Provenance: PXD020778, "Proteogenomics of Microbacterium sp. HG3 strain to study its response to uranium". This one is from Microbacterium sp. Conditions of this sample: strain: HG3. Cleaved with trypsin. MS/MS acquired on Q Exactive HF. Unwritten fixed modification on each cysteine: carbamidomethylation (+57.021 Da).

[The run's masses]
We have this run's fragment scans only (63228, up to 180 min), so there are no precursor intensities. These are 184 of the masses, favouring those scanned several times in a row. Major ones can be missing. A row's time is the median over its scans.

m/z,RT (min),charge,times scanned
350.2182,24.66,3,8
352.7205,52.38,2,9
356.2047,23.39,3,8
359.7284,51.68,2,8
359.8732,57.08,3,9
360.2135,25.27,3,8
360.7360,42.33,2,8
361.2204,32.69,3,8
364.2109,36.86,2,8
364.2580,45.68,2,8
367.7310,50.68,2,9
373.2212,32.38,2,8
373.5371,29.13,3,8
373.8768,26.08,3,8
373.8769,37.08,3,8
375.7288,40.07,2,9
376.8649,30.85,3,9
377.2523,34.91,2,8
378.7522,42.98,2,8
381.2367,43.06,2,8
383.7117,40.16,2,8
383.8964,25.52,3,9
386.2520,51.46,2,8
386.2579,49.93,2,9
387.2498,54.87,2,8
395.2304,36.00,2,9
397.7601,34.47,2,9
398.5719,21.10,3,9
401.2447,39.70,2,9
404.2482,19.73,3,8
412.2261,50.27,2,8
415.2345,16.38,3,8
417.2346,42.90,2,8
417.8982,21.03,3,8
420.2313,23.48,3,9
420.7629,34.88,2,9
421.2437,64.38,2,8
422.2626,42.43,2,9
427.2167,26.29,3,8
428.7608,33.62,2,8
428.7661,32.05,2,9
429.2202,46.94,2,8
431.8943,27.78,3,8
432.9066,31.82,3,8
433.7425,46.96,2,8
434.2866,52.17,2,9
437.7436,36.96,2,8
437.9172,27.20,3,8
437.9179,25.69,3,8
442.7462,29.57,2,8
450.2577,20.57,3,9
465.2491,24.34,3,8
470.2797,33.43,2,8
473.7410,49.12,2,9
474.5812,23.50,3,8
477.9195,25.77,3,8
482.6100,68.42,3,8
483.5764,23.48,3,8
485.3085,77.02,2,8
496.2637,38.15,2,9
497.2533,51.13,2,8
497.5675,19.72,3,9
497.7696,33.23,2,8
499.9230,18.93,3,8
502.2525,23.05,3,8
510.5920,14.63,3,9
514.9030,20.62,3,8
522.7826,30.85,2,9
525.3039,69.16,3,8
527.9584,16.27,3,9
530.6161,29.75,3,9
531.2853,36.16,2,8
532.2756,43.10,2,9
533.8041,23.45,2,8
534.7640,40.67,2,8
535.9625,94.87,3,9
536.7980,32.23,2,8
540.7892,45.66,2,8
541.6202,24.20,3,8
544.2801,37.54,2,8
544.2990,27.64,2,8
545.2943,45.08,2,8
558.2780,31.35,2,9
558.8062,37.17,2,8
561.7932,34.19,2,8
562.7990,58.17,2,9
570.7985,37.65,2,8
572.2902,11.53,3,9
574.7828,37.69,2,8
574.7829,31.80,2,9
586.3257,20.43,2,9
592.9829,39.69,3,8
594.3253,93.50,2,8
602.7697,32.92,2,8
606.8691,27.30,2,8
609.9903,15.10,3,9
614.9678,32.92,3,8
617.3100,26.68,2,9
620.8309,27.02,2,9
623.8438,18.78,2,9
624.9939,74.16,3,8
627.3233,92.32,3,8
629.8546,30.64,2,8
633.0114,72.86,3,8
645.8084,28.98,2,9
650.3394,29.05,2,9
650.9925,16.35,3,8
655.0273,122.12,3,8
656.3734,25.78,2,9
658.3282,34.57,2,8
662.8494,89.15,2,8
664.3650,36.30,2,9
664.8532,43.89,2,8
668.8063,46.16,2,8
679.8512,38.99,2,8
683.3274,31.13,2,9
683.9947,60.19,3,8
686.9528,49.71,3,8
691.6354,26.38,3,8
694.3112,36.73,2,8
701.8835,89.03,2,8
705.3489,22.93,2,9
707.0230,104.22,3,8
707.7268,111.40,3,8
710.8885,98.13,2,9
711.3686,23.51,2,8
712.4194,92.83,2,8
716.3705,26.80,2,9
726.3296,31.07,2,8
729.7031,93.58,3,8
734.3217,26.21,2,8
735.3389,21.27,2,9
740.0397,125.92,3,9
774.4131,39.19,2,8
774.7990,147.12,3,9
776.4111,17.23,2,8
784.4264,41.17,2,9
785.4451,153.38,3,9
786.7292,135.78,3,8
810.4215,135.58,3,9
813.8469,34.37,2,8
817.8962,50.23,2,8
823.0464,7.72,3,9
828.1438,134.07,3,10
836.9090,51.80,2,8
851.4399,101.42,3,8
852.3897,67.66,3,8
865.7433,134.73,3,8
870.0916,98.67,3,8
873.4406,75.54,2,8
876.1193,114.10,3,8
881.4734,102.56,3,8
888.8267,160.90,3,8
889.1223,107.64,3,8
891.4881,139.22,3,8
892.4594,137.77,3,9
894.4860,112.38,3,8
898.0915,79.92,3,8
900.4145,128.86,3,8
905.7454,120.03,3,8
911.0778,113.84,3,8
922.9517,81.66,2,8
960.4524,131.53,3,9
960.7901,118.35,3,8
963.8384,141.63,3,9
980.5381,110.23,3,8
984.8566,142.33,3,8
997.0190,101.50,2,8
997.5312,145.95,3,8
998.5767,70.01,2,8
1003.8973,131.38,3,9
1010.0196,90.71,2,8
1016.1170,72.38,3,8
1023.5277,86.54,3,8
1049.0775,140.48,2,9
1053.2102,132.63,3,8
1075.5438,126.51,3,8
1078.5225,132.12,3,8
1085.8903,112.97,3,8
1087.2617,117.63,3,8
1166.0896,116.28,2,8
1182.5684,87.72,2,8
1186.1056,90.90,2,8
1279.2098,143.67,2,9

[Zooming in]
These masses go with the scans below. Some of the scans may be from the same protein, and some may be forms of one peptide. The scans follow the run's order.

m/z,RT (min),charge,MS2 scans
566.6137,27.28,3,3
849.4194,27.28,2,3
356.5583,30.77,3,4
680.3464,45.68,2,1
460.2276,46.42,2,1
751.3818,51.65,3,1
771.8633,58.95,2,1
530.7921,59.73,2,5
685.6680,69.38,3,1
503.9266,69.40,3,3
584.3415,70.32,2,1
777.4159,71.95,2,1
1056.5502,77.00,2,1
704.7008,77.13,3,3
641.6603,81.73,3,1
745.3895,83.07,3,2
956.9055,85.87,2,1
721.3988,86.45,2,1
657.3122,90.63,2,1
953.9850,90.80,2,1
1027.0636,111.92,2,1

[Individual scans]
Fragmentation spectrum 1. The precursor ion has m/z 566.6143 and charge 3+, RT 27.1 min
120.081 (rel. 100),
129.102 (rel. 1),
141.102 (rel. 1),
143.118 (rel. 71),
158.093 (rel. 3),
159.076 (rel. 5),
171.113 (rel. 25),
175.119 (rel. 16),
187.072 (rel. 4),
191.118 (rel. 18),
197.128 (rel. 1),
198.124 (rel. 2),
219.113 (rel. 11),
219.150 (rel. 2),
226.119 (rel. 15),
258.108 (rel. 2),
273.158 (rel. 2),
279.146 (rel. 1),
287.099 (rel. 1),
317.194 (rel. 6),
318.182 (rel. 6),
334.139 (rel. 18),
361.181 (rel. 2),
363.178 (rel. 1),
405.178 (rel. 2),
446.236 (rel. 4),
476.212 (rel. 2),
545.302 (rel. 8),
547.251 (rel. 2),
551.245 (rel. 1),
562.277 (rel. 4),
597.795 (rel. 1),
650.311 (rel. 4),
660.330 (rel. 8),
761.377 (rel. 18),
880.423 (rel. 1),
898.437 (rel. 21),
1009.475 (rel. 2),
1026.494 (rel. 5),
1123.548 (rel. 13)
Likeliest peptide: AVFADAPQHTDVEAAR
Assignment confidence: 99%
Matched peaks: 175.119 [y(1)], 317.194 [y(3)], 446.236 [y(4)], 545.302 [y(5)], 273.158 [y(5)++], 660.330 [y(6)], 761.377 [y(7)], 898.437 [y(8)], 1026.494 [y(9)], 1123.548 [y(10)], 562.277 [y(10)++], 597.795 [y(11)++], 171.113 [b(2)], 318.182 [b(3)], 158.093 [y(1)-NH3], 880.423 [y(8)-H2O], 1009.475 [y(9)-NH3], 143.118 [a(2)], 159.076 [internal AD-CO], 187.072 [internal AD], 191.118 [internal FA-CO], 198.124 [internal PQ-CO], 219.113 [internal FA], 226.119 [internal PQ], 258.108 [internal ADA], 334.139 [internal FAD], 363.178 [internal PQH], 405.178 [internal FADA], 120.081 [immonium F]
Probably co-isolated: KGSYDVLTGNDADADR (3+), giving 361.181 [y(3)], 476.212 [y(4)], 547.251 [y(5)], 551.245 [b(5)], 650.311 [b(6)]

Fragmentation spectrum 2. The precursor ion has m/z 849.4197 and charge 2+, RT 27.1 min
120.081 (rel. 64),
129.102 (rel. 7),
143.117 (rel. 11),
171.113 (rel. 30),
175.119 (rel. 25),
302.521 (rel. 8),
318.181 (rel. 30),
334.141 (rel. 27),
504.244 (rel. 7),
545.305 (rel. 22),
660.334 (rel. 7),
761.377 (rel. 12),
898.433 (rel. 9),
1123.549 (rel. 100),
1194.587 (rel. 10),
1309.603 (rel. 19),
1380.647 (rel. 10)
Same neutral mass as scan 1, in a different charge state and at about the same time. Recurring here: that scan's b(2), b(3), y(1), y(5), y(6), y(7), y(8) and y(10).
Likeliest peptide: AVFADAPQHTDVEAAR
Assignment confidence: 99%
Matched peaks: 175.119 [y(1)], 545.305 [y(5)], 660.334 [y(6)], 761.377 [y(7)], 898.433 [y(8)], 1123.549 [y(10)], 1194.587 [y(11)], 1309.603 [y(12)], 1380.647 [y(13)], 171.113 [b(2)], 318.181 [b(3)], 504.244 [b(5)], 143.117 [a(2)], 334.141 [internal FAD], 120.081 [immonium F]

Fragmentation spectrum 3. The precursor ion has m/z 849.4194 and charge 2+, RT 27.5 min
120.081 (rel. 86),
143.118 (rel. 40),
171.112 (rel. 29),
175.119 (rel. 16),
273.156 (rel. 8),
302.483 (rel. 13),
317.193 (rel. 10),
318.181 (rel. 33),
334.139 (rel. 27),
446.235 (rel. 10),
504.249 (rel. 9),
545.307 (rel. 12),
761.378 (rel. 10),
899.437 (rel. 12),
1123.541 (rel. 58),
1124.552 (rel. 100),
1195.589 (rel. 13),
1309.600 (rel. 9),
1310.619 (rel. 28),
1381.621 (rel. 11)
The same precursor as scan 2 and at about the same time. Recurring here: scan 2's b(2), b(3), b(5), y(1), y(5), y(7), y(10) and y(12).
Likeliest peptide: AVFADAPQHTDVEAAR
Assignment confidence: 99%
Matched peaks: 175.119 [y(1)], 317.193 [y(3)], 446.235 [y(4)], 545.307 [y(5)], 761.378 [y(7)], 1123.541 [y(10)], 1309.600 [y(12)], 171.112 [b(2)], 318.181 [b(3)], 504.249 [b(5)], 1381.621 [b(13)], 143.118 [a(2)], 334.139 [internal FAD], 120.081 [immonium F]

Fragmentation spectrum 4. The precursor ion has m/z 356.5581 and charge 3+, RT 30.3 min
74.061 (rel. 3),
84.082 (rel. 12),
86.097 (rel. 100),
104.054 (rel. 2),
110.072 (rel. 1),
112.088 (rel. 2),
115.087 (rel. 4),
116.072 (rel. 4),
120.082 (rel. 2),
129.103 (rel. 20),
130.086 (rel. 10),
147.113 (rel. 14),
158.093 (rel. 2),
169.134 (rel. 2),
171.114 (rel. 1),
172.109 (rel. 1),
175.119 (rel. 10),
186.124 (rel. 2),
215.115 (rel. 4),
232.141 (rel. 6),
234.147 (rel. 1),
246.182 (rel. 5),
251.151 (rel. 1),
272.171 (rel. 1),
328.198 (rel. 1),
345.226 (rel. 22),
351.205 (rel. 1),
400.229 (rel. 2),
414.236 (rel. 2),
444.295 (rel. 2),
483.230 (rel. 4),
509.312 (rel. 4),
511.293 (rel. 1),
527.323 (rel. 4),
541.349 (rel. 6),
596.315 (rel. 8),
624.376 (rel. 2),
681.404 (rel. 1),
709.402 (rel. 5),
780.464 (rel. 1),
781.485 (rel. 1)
Likeliest peptide: LGKLDPVIGR
Assignment confidence: 99%
Matched peaks: 175.119 [y(1)], 232.141 [y(2)], 345.226 [y(3)], 444.295 [y(4)], 541.349 [y(5)], 171.114 [b(2)], 527.323 [b(5)], 624.376 [b(6)], 158.093 [y(1)-NH3], 215.115 [y(2)-NH3], 328.198 [y(3)-NH3], 509.312 [b(5)-H2O], 186.124 [internal GK], 414.236 [internal GKLD], 84.082 [immonium K-NH3], 86.097 [immonium L/I], 112.088 [immonium R-NH3]

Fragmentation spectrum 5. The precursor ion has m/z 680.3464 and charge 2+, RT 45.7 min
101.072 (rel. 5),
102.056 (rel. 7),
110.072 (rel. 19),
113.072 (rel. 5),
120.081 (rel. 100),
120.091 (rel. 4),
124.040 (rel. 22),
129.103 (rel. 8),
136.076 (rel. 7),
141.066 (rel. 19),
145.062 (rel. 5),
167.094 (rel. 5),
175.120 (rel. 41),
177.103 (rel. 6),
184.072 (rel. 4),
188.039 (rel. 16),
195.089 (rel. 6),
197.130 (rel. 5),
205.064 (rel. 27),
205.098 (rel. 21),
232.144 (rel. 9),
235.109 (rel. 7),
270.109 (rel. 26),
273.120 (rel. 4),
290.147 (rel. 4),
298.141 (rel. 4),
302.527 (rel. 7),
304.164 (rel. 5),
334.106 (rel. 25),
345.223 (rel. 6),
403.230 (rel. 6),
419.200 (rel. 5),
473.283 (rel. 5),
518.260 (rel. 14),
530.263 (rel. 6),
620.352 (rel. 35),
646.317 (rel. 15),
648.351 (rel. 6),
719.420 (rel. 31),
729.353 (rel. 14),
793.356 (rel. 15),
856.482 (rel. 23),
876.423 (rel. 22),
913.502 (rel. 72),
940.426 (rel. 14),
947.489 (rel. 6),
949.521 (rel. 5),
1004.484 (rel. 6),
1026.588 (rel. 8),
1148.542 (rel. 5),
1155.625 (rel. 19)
Likeliest peptide: GM[+15.9949]EIGHVFQLGR
Assignment confidence: 99%
Protein: Proline--tRNA ligase (NMQ05_10590, A0ACD4B1R3, Microbacterium maritypicum)
Matched peaks: 175.120 [y(1)], 232.144 [y(2)], 345.223 [y(3)], 473.283 [y(4)], 620.352 [y(5)], 719.420 [y(6)], 856.482 [y(7)], 913.502 [y(8)], 1026.588 [y(9)], 1155.625 [y(10)], 205.064 [b(2)], 334.106 [b(3)], 141.066 [b(2)-CH4SO], 270.109 [b(3)-CH4SO], 648.351 [prec-CH4SO++], 167.094 [internal GH-CO], 195.089 [internal GH], 101.072 [immonium Q], 102.056 [immonium E], 110.072 [immonium H], 120.081 [immonium F]
Probably co-isolated: FGSGAFM[+15.9949]QDIDR (2+), giving 205.098 [b(2)], 290.147 [y(2)], 403.230 [y(3)], 518.260 [y(4)], 646.317 [y(5)], 793.356 [y(6)], 940.426 [y(7)]

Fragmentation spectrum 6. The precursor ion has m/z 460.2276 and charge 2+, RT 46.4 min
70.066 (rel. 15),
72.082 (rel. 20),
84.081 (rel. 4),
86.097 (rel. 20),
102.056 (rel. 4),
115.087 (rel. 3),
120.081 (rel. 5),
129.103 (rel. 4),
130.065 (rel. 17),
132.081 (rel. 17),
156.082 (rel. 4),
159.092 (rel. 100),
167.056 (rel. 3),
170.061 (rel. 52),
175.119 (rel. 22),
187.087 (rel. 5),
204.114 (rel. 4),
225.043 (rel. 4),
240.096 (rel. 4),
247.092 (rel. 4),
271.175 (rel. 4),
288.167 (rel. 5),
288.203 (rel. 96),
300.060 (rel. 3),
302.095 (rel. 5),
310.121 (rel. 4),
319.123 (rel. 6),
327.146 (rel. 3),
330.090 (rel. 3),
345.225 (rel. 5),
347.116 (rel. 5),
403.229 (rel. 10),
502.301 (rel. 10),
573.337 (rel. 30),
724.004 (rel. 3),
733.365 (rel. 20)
Likeliest peptide: WCAVDLR
Assignment confidence: 99%
Protein: 2-isopropylmalate synthase (leuA, A0AAJ5VDW3, Microbacterium maritypicum)
Matched peaks: 175.119 [y(1)], 288.203 [y(2)], 403.229 [y(3)], 502.301 [y(4)], 573.337 [y(5)], 733.365 [y(6)], 347.116 [b(2)], 271.175 [y(2)-NH3], 319.123 [a(2)], 72.082 [immonium V], 86.097 [immonium L/I], 159.092 [immonium W]

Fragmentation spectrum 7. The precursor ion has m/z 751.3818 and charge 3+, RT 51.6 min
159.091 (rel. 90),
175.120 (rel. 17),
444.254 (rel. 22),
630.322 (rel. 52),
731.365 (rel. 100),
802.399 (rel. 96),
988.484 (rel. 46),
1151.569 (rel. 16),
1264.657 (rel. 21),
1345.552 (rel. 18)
Likeliest peptide: IKTDQHLAEDLWATGETPAR
Assignment confidence: 90%
Matched peaks: 175.120 [y(1)], 444.254 [y(4)], 630.322 [y(6)], 731.365 [y(7)], 802.399 [y(8)], 988.484 [y(9)], 1151.569 [b(10)], 1264.657 [b(11)], 159.091 [immonium W]

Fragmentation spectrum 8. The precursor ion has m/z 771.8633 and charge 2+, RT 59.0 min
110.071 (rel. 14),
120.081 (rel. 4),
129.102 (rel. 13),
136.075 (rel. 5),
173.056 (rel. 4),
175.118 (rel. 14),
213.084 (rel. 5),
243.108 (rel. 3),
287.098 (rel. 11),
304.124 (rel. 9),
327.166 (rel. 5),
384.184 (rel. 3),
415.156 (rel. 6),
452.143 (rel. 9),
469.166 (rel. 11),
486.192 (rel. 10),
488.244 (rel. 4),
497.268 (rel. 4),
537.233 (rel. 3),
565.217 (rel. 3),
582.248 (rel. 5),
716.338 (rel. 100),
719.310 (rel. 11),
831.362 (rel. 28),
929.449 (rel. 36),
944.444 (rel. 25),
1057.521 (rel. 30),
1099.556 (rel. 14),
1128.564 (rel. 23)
Likeliest peptide: DGNQALIDPMSPER
Assignment confidence: 99%
Protein: 2-isopropylmalate synthase (leuA, A0AAJ5VDW3, Microbacterium maritypicum)
Matched peaks: 175.118 [y(1)], 488.244 [y(4)], 716.338 [y(6)], 831.362 [y(7)], 944.444 [y(8)], 1057.521 [y(9)], 1128.564 [y(10)], 173.056 [b(2)], 287.098 [b(3)], 415.156 [b(4)], 486.192 [b(5)], 384.184 [y(3)-NH3], 469.166 [b(5)-NH3], 582.248 [b(6)-NH3], 213.084 [internal DP], 243.108 [internal NQ]

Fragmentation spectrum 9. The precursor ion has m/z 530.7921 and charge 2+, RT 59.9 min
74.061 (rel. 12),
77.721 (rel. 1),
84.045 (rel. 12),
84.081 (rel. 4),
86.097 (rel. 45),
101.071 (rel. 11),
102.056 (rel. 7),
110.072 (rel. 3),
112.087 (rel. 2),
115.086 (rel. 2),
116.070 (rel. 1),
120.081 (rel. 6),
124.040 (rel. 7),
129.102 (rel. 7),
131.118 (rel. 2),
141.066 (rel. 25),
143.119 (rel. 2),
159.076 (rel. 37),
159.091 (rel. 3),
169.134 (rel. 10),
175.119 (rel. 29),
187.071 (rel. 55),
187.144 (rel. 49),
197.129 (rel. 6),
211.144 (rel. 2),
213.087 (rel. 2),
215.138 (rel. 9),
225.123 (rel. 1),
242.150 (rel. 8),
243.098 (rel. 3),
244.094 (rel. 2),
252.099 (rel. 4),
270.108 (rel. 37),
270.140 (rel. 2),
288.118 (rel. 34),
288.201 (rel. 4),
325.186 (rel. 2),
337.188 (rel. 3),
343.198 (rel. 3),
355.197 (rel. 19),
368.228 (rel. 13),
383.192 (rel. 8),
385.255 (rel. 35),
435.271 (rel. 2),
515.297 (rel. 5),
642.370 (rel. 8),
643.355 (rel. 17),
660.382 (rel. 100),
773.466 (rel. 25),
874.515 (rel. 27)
Likeliest peptide: GETIQFPLR
Assignment confidence: 99%
Protein: FKBP-type peptidyl-prolyl cis-trans isomerase (NMQ05_10475, A0ACD4B1Y4, Microbacterium maritypicum)
Matched peaks: 175.119 [y(1)], 288.201 [y(2)], 385.255 [y(3)], 660.382 [y(5)], 773.466 [y(6)], 874.515 [y(7)], 187.071 [b(2)], 288.118 [b(3)], 368.228 [y(3)-NH3], 515.297 [y(4)-NH3], 643.355 [y(5)-NH3], 270.108 [b(3)-H2O], 383.192 [b(4)-H2O], 159.076 [a(2)], 187.144 [internal TI-CO], 197.129 [internal TI-H2O], 211.144 [internal PL], 215.138 [internal TI], 242.150 [internal IQ], 325.186 [internal TIQ-H2O], 343.198 [internal TIQ], 74.061 [immonium T], 84.045 [immonium E-H2O], 86.097 [immonium L/I], 101.071 [immonium Q], 102.056 [immonium E], 112.087 [immonium R-NH3], 120.081 [immonium F]

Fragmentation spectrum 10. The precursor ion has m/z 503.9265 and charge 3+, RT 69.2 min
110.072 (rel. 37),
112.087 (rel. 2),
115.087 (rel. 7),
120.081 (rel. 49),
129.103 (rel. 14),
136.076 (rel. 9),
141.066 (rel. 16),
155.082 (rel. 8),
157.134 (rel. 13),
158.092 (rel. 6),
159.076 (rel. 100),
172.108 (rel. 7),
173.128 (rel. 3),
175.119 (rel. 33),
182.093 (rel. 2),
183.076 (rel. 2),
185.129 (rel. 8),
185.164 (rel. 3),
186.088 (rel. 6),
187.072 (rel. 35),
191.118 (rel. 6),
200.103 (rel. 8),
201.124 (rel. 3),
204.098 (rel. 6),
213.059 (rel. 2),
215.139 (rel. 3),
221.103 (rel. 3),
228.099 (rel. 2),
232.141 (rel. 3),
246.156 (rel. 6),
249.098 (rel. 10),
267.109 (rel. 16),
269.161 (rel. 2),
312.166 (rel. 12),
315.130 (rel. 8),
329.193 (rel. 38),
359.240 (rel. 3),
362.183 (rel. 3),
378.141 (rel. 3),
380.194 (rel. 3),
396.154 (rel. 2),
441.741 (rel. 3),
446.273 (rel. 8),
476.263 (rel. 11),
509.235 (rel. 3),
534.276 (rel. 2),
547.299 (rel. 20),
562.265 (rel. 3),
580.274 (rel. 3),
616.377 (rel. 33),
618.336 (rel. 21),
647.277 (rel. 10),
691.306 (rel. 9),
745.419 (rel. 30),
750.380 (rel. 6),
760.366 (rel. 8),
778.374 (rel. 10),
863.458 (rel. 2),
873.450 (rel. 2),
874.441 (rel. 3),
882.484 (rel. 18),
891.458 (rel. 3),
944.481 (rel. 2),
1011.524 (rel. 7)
Likeliest peptide: DAQALEHELGSLAR
Assignment confidence: 99%
Matched peaks: 175.119 [y(1)], 246.156 [y(2)], 359.240 [y(3)], 446.273 [y(4)], 616.377 [y(6)], 745.419 [y(7)], 882.484 [y(8)], 441.741 [y(8)++], 1011.524 [y(9)], 187.072 [b(2)], 315.130 [b(3)], 158.092 [y(1)-NH3], 159.076 [a(2)], 157.134 [internal AL-CO], 172.108 [internal AQ-CO], 173.128 [internal SL-CO], 185.129 [internal AL], 200.103 [internal AQ], 201.124 [internal SL], 249.098 [internal EH-H2O], 267.109 [internal EH], 362.183 [internal LEH-H2O], 378.141 [internal EHE-H2O], 380.194 [internal LEH], 396.154 [internal EHE], 509.235 [internal LEHE], 110.072 [immonium H], 112.087 [immonium R-NH3]

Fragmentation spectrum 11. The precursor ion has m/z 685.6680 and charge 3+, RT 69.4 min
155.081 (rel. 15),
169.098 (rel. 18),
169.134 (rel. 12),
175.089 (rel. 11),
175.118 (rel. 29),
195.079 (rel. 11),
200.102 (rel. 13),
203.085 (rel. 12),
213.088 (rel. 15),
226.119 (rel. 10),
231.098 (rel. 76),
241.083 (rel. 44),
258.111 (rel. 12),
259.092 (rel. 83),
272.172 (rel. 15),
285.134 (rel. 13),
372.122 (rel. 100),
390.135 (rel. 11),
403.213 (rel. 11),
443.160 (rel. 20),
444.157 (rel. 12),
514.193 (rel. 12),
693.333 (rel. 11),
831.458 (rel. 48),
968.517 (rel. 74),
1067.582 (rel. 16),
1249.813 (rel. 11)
Likeliest peptide: EEMAAAGAQEVHFPALMPR
Assignment confidence: 90%
Protein: Proline--tRNA ligase (NMQ05_10590, A0ACD4B1R3, Microbacterium maritypicum)
Matched peaks: 175.118 [y(1)], 272.172 [y(2)], 403.213 [y(3)], 831.458 [y(7)], 968.517 [y(8)], 1067.582 [y(9)], 259.092 [b(2)], 390.135 [b(3)], 241.083 [b(2)-H2O], 372.122 [b(3)-H2O], 443.160 [b(4)-H2O], 514.193 [b(5)-H2O], 231.098 [a(2)], 169.098 [internal PA], 175.089 [internal MA-CO], 200.102 [internal AQ], 203.085 [internal MA], 258.111 [internal QE], 285.134 [internal HF]

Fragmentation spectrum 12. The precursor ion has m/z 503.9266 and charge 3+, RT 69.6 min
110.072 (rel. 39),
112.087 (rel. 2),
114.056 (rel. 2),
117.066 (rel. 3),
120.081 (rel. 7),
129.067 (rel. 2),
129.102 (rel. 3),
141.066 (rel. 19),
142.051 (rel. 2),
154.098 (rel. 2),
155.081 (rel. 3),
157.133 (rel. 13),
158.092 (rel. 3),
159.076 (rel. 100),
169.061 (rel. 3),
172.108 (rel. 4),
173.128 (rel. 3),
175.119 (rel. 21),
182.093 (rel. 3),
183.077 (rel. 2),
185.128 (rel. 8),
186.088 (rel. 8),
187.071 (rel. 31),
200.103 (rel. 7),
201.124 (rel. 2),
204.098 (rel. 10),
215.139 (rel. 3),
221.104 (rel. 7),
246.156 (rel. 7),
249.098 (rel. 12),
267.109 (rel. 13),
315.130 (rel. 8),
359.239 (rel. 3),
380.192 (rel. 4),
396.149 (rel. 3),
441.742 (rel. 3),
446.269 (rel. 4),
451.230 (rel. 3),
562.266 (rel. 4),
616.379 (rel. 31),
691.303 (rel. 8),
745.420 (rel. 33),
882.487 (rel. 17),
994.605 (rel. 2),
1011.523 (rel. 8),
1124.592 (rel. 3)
Same precursor as scan 10 and at about the same time. Recurring here: that scan's y(2), y(3), y(4), y(6), y(7), y(8), y(8)++ and y(9).
Likeliest peptide: DAQALEHELGSLAR
Assignment confidence: 99%
Matched peaks: 175.119 [y(1)], 246.156 [y(2)], 359.239 [y(3)], 446.269 [y(4)], 616.379 [y(6)], 745.420 [y(7)], 882.487 [y(8)], 441.742 [y(8)++], 1011.523 [y(9)], 1124.592 [y(10)], 187.071 [b(2)], 315.130 [b(3)], 158.092 [y(1)-NH3], 169.061 [b(2)-H2O], 159.076 [a(2)], 157.133 [internal AL-CO], 172.108 [internal AQ-CO], 173.128 [internal SL-CO], 185.128 [internal AL], 200.103 [internal AQ], 201.124 [internal SL], 249.098 [internal EH-H2O], 267.109 [internal EH], 380.192 [internal LEH], 396.149 [internal EHE], 451.230 [internal ALEH], 110.072 [immonium H], 112.087 [immonium R-NH3]

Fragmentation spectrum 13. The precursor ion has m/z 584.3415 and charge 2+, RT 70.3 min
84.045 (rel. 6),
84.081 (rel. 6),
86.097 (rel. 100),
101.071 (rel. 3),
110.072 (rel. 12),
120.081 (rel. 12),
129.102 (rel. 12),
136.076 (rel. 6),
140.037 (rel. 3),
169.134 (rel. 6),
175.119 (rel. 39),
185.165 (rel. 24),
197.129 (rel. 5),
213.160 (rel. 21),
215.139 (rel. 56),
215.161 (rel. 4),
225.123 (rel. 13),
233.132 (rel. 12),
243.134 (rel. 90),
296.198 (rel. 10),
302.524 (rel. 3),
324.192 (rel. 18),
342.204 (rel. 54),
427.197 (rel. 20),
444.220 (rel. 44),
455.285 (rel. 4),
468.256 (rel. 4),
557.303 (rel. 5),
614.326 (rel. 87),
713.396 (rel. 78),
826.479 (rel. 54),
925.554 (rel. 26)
Likeliest peptide: ELVIVGIPGDR
Assignment confidence: 99%
Protein: Proline--tRNA ligase (NMQ05_10590, A0ACD4B1R3, Microbacterium maritypicum)
Matched peaks: 175.119 [y(1)], 444.220 [y(4)], 557.303 [y(5)], 614.326 [y(6)], 713.396 [y(7)], 826.479 [y(8)], 925.554 [y(9)], 243.134 [b(2)], 342.204 [b(3)], 455.285 [b(4)], 427.197 [y(4)-NH3], 225.123 [b(2)-H2O], 324.192 [b(3)-H2O], 215.139 [a(2)], 185.165 [internal LV-CO], 213.160 [internal LV], 84.045 [immonium E-H2O], 86.097 [immonium L/I]

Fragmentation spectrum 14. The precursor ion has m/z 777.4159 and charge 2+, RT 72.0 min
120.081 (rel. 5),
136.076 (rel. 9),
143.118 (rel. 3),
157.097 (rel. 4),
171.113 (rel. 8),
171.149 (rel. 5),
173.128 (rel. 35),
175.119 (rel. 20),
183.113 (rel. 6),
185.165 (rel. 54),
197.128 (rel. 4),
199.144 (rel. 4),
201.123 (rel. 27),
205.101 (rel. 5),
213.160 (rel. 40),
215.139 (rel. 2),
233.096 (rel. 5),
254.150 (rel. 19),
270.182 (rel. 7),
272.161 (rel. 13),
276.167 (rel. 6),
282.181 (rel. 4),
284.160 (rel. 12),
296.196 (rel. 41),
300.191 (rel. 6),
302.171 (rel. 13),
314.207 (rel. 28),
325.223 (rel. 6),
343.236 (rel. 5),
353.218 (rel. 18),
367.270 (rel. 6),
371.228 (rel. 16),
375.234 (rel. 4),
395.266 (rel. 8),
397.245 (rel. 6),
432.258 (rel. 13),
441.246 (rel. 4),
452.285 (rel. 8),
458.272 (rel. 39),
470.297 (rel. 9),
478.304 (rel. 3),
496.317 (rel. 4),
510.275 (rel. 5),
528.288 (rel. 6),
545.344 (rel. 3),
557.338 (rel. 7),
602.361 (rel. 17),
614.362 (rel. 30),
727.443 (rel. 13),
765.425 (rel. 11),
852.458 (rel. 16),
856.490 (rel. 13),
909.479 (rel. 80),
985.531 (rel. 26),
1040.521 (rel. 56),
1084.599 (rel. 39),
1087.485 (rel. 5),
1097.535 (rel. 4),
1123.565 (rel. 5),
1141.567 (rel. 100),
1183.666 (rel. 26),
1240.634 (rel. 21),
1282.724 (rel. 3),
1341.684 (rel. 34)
Likeliest peptide: LVTVTMGSYGIGVTR
Assignment confidence: 90%
Protein: Proline--tRNA ligase (NMQ05_10590, A0ACD4B1R3, Microbacterium maritypicum)
Matched peaks: 175.119 [y(1)], 276.167 [y(2)], 375.234 [y(3)], 432.258 [y(4)], 545.344 [y(5)], 602.361 [y(6)], 765.425 [y(7)], 852.458 [y(8)], 909.479 [y(9)], 1040.521 [y(10)], 1141.567 [y(11)], 1240.634 [y(12)], 1341.684 [y(13)], 213.160 [b(2)], 314.207 [b(3)], 1123.565 [y(11)-H2O], 296.196 [b(3)-H2O], 395.266 [b(4)-H2O], 496.317 [b(5)-H2O], 185.165 [a(2)], 157.097 [internal GV], 173.128 [internal VT-CO], 183.113 [internal VT-H2O], 201.123 [internal VT], 205.101 [internal TM-CO], 233.096 [internal TM], 270.182 [internal IGV], 282.181 [internal VTV-H2O], 284.160 [internal TVT-H2O], 300.191 [internal VTV], 302.171 [internal TVT], 136.076 [immonium Y]
Probably co-isolated: VATVVVEELGVPVSR (2+), giving 171.113 [b(2)], 272.161 [b(3)], 371.228 [b(4)], 458.272 [y(4)], 470.297 [b(5)], 557.338 [y(5)], 614.362 [y(6)], 727.443 [y(7)], 856.490 [y(8)], 985.531 [y(9)], 1084.599 [y(10)], 1183.666 [y(11)]

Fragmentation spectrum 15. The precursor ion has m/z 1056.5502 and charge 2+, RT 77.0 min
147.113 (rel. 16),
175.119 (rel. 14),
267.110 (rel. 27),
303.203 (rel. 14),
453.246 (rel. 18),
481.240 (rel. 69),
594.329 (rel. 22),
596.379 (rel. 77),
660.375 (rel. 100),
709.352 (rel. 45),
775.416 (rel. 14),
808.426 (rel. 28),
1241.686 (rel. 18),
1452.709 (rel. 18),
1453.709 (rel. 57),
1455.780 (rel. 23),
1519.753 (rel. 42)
Likeliest peptide: TLEHLDVSLETVDPIM[+15.9949]GVK
Assignment confidence: 90%
Matched peaks: 147.113 [y(1)], 303.203 [y(3)], 660.375 [y(6)], 481.240 [b(4)], 594.329 [b(5)], 709.352 [b(6)], 808.426 [b(7)], 1452.709 [b(13)], 596.379 [y(6)-CH4SO], 453.246 [a(4)], 267.110 [internal EH]

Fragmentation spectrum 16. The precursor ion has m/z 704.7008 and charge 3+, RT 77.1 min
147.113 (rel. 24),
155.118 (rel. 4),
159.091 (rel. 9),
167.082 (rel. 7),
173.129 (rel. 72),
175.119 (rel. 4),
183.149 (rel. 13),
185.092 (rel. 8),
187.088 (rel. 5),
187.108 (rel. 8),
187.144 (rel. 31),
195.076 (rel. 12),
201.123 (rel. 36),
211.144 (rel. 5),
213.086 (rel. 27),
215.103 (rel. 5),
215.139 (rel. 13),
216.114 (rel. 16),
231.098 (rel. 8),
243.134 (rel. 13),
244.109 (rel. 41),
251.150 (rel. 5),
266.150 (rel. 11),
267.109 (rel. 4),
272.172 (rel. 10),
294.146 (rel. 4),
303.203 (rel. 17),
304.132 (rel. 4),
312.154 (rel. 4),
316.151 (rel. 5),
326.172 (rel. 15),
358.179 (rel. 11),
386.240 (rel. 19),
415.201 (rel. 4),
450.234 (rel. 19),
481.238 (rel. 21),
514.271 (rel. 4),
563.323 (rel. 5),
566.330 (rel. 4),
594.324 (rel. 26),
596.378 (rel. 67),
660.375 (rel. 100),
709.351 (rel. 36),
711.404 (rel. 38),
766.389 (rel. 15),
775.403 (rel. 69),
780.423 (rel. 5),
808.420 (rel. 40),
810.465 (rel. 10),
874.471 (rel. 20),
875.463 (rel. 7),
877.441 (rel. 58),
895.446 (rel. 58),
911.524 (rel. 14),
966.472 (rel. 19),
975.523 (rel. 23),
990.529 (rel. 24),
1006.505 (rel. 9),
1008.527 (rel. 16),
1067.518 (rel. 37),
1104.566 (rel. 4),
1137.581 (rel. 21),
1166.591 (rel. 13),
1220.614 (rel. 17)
The same neutral mass as scan 15, in a different charge state and at about the same time. Shared peaks include that scan's b(4), b(5), b(6), b(7), y(1), y(3) and y(6).
Likeliest peptide: TLEHLDVSLETVDPIM[+15.9949]GVK
Assignment confidence: 99%
Matched peaks: 147.113 [y(1)], 303.203 [y(3)], 450.234 [y(4)], 563.323 [y(5)], 660.375 [y(6)], 775.403 [y(7)], 874.471 [y(8)], 975.523 [y(9)], 1104.566 [y(10)], 215.139 [b(2)], 481.238 [b(4)], 594.324 [b(5)], 709.351 [b(6)], 808.420 [b(7)], 895.446 [b(8)], 1008.527 [b(9)], 1137.581 [b(10)], 386.240 [y(4)-CH4SO], 596.378 [y(6)-CH4SO], 711.404 [y(7)-CH4SO], 911.524 [y(9)-CH4SO], 326.172 [b(3)-H2O], 877.441 [b(8)-H2O], 990.529 [b(9)-H2O], 1220.614 [b(11)-H2O], 766.389 [b(14)-H2O++], 187.144 [a(2)], 566.330 [a(5)], 780.423 [a(7)], 173.129 [internal SL-CO], 183.149 [internal PI-CO], 185.092 [internal DP-CO], 187.108 [internal VS], 201.123 [internal SL], 211.144 [internal PI], 213.086 [internal DP], 215.103 [internal DV], 231.098 [internal ET], 243.134 [internal LE], 251.150 [internal HL], 267.109 [internal EH], 304.132 [internal M[+15.9949]GV], 312.154 [internal VDP], 316.151 [internal TVD], 358.179 [internal PIM[+15.9949]], 415.201 [internal PIM[+15.9949]G], 514.271 [internal PIM[+15.9949]GV]

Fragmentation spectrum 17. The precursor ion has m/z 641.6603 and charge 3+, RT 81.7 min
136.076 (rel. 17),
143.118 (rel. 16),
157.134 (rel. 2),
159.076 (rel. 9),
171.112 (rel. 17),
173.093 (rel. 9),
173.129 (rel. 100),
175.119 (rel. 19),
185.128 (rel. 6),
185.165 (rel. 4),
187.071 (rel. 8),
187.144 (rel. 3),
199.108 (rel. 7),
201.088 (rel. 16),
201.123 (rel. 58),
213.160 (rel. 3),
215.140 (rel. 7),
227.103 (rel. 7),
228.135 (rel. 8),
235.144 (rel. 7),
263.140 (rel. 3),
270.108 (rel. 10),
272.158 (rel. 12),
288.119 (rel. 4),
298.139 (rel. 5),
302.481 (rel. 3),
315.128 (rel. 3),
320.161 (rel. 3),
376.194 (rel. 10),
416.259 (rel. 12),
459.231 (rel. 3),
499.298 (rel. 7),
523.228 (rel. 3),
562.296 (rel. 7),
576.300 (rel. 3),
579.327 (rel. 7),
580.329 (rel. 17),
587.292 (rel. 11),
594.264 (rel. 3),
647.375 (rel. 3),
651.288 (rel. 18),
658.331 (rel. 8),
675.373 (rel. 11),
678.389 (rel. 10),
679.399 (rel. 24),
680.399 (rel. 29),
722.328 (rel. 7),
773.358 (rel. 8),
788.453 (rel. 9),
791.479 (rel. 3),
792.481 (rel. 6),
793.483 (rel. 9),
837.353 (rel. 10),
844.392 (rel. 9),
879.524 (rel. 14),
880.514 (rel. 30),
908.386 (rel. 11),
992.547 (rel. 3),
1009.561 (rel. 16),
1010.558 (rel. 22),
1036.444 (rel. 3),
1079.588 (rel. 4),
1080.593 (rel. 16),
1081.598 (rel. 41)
Likeliest peptide: LGLEYVIVQADAGAM[+15.9949]GGSR
Assignment confidence: 99%
Protein: Proline--tRNA ligase (NMQ05_10590, A0ACD4B1R3, Microbacterium maritypicum)
Matched peaks: 175.119 [y(1)], 376.194 [y(4)], 523.228 [y(5)], 594.264 [y(6)], 651.288 [y(7)], 722.328 [y(8)], 837.353 [y(9)], 908.386 [y(10)], 1036.444 [y(11)], 171.112 [b(2)], 576.300 [b(5)], 675.373 [b(6)], 788.453 [b(7)], 459.231 [y(5)-CH4SO], 587.292 [y(7)-CH4SO], 773.358 [y(9)-CH4SO], 844.392 [y(10)-CH4SO], 143.118 [a(2)], 647.375 [a(6)], 315.128 [internal QAD], 136.076 [immonium Y]

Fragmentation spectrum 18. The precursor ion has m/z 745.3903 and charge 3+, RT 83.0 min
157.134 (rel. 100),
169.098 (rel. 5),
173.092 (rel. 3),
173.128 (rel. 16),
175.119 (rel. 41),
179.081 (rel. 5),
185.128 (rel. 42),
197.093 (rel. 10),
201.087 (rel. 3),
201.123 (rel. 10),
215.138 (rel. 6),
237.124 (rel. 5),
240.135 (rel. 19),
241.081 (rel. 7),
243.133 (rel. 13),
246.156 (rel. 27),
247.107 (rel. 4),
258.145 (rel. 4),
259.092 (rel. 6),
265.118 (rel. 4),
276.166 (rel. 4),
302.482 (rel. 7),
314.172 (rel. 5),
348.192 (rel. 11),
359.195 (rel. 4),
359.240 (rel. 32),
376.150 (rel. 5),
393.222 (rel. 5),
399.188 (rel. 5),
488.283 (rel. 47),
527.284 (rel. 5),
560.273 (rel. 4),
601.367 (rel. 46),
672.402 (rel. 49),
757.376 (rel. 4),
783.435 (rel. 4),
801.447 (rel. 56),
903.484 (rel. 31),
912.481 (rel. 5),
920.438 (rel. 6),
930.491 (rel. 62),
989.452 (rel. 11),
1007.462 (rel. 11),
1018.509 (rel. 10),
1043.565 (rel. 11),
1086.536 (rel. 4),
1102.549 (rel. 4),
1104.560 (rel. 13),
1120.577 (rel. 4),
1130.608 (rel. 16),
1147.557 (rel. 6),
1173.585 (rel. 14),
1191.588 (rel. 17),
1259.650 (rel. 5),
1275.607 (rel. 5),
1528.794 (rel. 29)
Likeliest peptide: AIYTEKPTAESLEEALELAR
Assignment confidence: 99%
Matched peaks: 175.119 [y(1)], 246.156 [y(2)], 359.240 [y(3)], 488.283 [y(4)], 601.367 [y(5)], 672.402 [y(6)], 801.447 [y(7)], 930.491 [y(8)], 1043.565 [y(9)], 1130.608 [y(10)], 1259.650 [y(11)], 1528.794 [y(14)], 185.128 [b(2)], 348.192 [b(3)], 1104.560 [b(10)], 1191.588 [b(11)], 783.435 [y(7)-H2O], 912.481 [y(8)-H2O], 560.273 [b(5)-H2O], 1086.536 [b(10)-H2O], 1173.585 [b(11)-H2O], 157.134 [a(2)], 173.092 [internal TA], 173.128 [internal SL-CO], 201.087 [internal AE], 201.123 [internal SL], 215.138 [internal LE-CO], 237.124 [internal YT-CO], 240.135 [internal EK-H2O], 241.081 [internal EE-H2O], 243.133 [internal LE], 247.107 [internal YT-H2O], 258.145 [internal EK], 259.092 [internal EE], 265.118 [internal YT], 314.172 [internal EAL], 359.195 [internal TEK], 399.188 [internal PTAE]

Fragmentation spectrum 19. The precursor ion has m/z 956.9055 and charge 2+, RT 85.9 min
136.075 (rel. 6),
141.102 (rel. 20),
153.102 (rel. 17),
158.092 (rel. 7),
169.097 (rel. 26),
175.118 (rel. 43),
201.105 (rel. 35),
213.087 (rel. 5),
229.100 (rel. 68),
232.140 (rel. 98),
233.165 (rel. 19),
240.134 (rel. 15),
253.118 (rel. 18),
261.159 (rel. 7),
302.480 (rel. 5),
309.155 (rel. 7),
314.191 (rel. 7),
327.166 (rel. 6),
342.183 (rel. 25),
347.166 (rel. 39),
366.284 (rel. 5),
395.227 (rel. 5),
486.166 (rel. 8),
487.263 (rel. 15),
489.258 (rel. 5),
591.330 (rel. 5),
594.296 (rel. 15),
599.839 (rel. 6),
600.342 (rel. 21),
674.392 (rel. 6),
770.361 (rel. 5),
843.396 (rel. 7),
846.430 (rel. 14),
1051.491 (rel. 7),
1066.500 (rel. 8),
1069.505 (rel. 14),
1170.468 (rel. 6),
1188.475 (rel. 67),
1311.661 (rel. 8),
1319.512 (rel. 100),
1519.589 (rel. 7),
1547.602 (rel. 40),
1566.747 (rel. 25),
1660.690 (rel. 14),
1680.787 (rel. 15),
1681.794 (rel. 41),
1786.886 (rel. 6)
Likeliest peptide: RLGTGGADDDDDMPMIFS
Assignment confidence: 90%
Matched peaks: 253.118 [y(2)], 594.296 [y(5)], 843.396 [b(9)], 1188.475 [b(12)], 1319.512 [b(13)], 1547.602 [b(15)], 1660.690 [b(16)], 1170.468 [b(12)-H2O], 342.183 [internal PMI]

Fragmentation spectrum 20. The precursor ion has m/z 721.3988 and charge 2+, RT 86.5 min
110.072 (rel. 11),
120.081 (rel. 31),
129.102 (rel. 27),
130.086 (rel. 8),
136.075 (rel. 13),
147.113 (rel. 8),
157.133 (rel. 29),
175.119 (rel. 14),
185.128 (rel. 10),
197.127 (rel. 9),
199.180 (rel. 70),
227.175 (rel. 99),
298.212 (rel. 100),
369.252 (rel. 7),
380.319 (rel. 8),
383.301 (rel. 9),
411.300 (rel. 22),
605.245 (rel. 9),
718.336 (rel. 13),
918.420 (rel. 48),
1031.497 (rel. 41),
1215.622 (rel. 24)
Likeliest peptide: ILAIIAELNNDDK
Assignment confidence: 99%
Protein: Proline--tRNA ligase (NMQ05_10590, A0ACD4B1R3, Microbacterium maritypicum)
Matched peaks: 147.113 [y(1)], 605.245 [y(5)], 718.336 [y(6)], 918.420 [y(8)], 1031.497 [y(9)], 1215.622 [y(11)], 227.175 [b(2)], 298.212 [b(3)], 411.300 [b(4)], 129.102 [y(1)-H2O], 130.086 [y(1)-NH3], 199.180 [a(2)], 383.301 [a(4)], 157.133 [internal LA-CO], 185.128 [internal LA]

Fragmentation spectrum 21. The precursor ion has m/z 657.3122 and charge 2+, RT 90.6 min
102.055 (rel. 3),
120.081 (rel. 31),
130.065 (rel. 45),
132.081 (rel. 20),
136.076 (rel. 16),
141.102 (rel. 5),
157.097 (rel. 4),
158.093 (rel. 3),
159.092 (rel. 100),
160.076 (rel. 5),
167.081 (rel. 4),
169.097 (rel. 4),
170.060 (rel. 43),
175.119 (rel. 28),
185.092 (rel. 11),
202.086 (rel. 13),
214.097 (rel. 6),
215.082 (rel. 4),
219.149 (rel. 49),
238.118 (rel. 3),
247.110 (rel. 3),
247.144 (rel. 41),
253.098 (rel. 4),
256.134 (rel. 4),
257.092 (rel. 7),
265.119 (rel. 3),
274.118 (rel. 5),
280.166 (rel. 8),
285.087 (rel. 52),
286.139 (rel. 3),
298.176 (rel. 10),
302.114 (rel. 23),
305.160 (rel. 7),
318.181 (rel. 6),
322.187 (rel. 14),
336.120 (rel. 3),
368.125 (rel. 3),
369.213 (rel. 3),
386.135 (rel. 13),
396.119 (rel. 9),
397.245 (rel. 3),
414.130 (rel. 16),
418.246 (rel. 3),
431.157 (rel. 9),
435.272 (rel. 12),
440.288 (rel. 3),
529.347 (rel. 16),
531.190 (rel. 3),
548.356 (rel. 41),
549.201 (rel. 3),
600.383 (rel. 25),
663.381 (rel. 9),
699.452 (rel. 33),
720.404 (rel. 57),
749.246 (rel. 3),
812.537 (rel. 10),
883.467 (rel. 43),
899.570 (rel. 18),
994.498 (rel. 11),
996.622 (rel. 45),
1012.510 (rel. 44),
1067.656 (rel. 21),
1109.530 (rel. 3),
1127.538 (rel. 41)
Likeliest peptide: WDEYGDLLFR
Assignment confidence: 99%
Protein: Proline--tRNA ligase (NMQ05_10590, A0ACD4B1R3, Microbacterium maritypicum)
Matched peaks: 175.119 [y(1)], 322.187 [y(2)], 435.272 [y(3)], 548.356 [y(4)], 663.381 [y(5)], 720.404 [y(6)], 883.467 [y(7)], 1012.510 [y(8)], 1127.538 [y(9)], 302.114 [b(2)], 431.157 [b(3)], 158.093 [y(1)-NH3], 305.160 [y(2)-NH3], 418.246 [y(3)-NH3], 994.498 [y(8)-H2O], 1109.530 [y(9)-H2O], 274.118 [a(2)], 286.139 [internal GDL], 336.120 [internal YGD], 102.055 [immonium E], 120.081 [immonium F], 136.076 [immonium Y], 159.092 [immonium W]
Probably co-isolated: FVAPSIVAGLALR (2+), giving 247.144 [b(2)], 318.181 [b(3)], 529.347 [y(5)], 600.383 [y(6)], 699.452 [y(7)], 812.537 [y(8)], 899.570 [y(9)], 996.622 [y(10)], 1067.656 [y(11)]

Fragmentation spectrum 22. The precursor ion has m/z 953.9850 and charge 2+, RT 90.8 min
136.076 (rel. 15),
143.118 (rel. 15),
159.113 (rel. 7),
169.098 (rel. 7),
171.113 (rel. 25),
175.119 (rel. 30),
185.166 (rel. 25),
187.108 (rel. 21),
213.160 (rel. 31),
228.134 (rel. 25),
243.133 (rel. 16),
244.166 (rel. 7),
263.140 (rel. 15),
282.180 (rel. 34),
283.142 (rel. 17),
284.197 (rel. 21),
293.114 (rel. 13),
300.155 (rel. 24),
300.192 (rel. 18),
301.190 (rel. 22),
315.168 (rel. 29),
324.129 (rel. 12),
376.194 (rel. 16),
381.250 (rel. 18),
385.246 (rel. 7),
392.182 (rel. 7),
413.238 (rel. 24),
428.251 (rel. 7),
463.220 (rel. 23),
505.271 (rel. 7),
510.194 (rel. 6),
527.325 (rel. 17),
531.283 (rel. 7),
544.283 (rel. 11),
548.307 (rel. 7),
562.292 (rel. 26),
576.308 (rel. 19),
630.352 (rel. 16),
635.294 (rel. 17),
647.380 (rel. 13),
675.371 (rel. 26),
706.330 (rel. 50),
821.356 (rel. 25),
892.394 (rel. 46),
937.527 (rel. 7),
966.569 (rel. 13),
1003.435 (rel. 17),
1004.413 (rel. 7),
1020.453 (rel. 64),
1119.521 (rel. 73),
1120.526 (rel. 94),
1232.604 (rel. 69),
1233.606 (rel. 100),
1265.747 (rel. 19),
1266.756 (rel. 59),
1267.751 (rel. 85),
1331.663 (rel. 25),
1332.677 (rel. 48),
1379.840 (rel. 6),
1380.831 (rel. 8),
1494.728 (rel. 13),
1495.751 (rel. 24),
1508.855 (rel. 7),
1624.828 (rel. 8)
Against scan 17, this peptide measures about 16.00 Da lighter. Recurring here: scan 17's b(2), b(5), b(6), y(1) and y(4). Moved by the same mass: scan 17's y(7) to 635.294, y(8) to 706.330, y(9) to 821.356, y(10) to 892.394, y(11) to 1020.453.
Likeliest peptide: LGLEYVIVQADAGAMGGSR
Assignment confidence: 99%
Protein: Proline--tRNA ligase (NMQ05_10590, A0ACD4B1R3, Microbacterium maritypicum)
Matched peaks: 175.119 [y(1)], 376.194 [y(4)], 635.294 [y(7)], 706.330 [y(8)], 821.356 [y(9)], 892.394 [y(10)], 1020.453 [y(11)], 1119.521 [y(12)], 1232.604 [y(13)], 1331.663 [y(14)], 1494.728 [y(15)], 171.113 [b(2)], 284.197 [b(3)], 413.238 [b(4)], 576.308 [b(5)], 675.371 [b(6)], 1003.435 [y(11)-NH3], 143.118 [a(2)], 385.246 [a(4)], 548.307 [a(5)], 647.380 [a(6)], 300.155 [internal GLE], 392.182 [internal EYV], 463.220 [internal GLEY], 136.076 [immonium Y], 1120.526 [y(12) 13C], 1233.606 [y(13) 13C]

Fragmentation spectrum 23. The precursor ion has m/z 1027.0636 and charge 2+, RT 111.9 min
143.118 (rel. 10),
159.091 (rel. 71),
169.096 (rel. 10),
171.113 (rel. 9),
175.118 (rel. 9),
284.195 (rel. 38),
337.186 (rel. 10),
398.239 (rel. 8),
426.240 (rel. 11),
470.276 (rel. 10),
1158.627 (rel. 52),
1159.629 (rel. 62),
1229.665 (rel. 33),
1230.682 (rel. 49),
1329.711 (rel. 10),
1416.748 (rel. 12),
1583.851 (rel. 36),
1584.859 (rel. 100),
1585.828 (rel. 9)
Likeliest peptide: GLIWPASVAPFDVQVVAAGR
Assignment confidence: 90%
Protein: Proline--tRNA ligase (NMQ05_10590, A0ACD4B1R3, Microbacterium maritypicum)
Matched peaks: 175.118 [y(1)], 1158.627 [y(11)], 1229.665 [y(12)], 1583.851 [y(16)], 171.113 [b(2)], 284.195 [b(3)], 470.276 [b(4)], 143.118 [a(2)], 169.096 [internal PA], 398.239 [internal QVVA], 159.091 [immonium W], 1159.629 [y(11) 13C]

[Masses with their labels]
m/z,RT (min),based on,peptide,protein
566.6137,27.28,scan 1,AVFADAPQHTDVEAAR,-
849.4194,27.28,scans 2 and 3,AVFADAPQHTDVEAAR,-
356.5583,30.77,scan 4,LGKLDPVIGR,-
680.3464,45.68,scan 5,GM[+15.9949]EIGHVFQLGR,Proline--tRNA ligase (A0ACD4B1R3)
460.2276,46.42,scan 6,WCAVDLR,leuA
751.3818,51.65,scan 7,IKTDQHLAEDLWATGETPAR,-
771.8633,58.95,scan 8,DGNQALIDPMSPER,leuA
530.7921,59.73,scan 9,GETIQFPLR,FKBP-type peptidyl-prolyl cis-trans isomerase (A0ACD4B1Y4)
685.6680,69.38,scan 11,EEMAAAGAQEVHFPALMPR,Proline--tRNA ligase (A0ACD4B1R3)
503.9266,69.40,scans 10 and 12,DAQALEHELGSLAR,-
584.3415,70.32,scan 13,ELVIVGIPGDR,Proline--tRNA ligase (A0ACD4B1R3)
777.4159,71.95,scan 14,LVTVTMGSYGIGVTR,Proline--tRNA ligase (A0ACD4B1R3)
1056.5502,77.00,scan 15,TLEHLDVSLETVDPIM[+15.9949]GVK,-
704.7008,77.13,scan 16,TLEHLDVSLETVDPIM[+15.9949]GVK,-
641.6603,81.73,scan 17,LGLEYVIVQADAGAM[+15.9949]GGSR,Proline--tRNA ligase (A0ACD4B1R3)
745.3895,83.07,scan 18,AIYTEKPTAESLEEALELAR,-
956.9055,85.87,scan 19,RLGTGGADDDDDMPMIFS,-
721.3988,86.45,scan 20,ILAIIAELNNDDK,Proline--tRNA ligase (A0ACD4B1R3)
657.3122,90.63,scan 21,WDEYGDLLFR,Proline--tRNA ligase (A0ACD4B1R3)
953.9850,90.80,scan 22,LGLEYVIVQADAGAMGGSR,Proline--tRNA ligase (A0ACD4B1R3)
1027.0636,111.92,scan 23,GLIWPASVAPFDVQVVAAGR,Proline--tRNA ligase (A0ACD4B1R3)

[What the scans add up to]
- Scans 5, 11, 13, 14, 17, 20, 21, 22 and 23: 8 peptides of Proline--tRNA ligase (NMQ05_10590, A0ACD4B1R3, Microbacterium maritypicum). These scans cover residues 61-79, 88-97, 190-208, 300-310, 426-437 and 454-501 of its 585 residues.
- Scans 6 and 8: 2 peptides of 2-isopropylmalate synthase (leuA, A0AAJ5VDW3, Microbacterium maritypicum). These scans cover residues 42-62 of its 584 residues.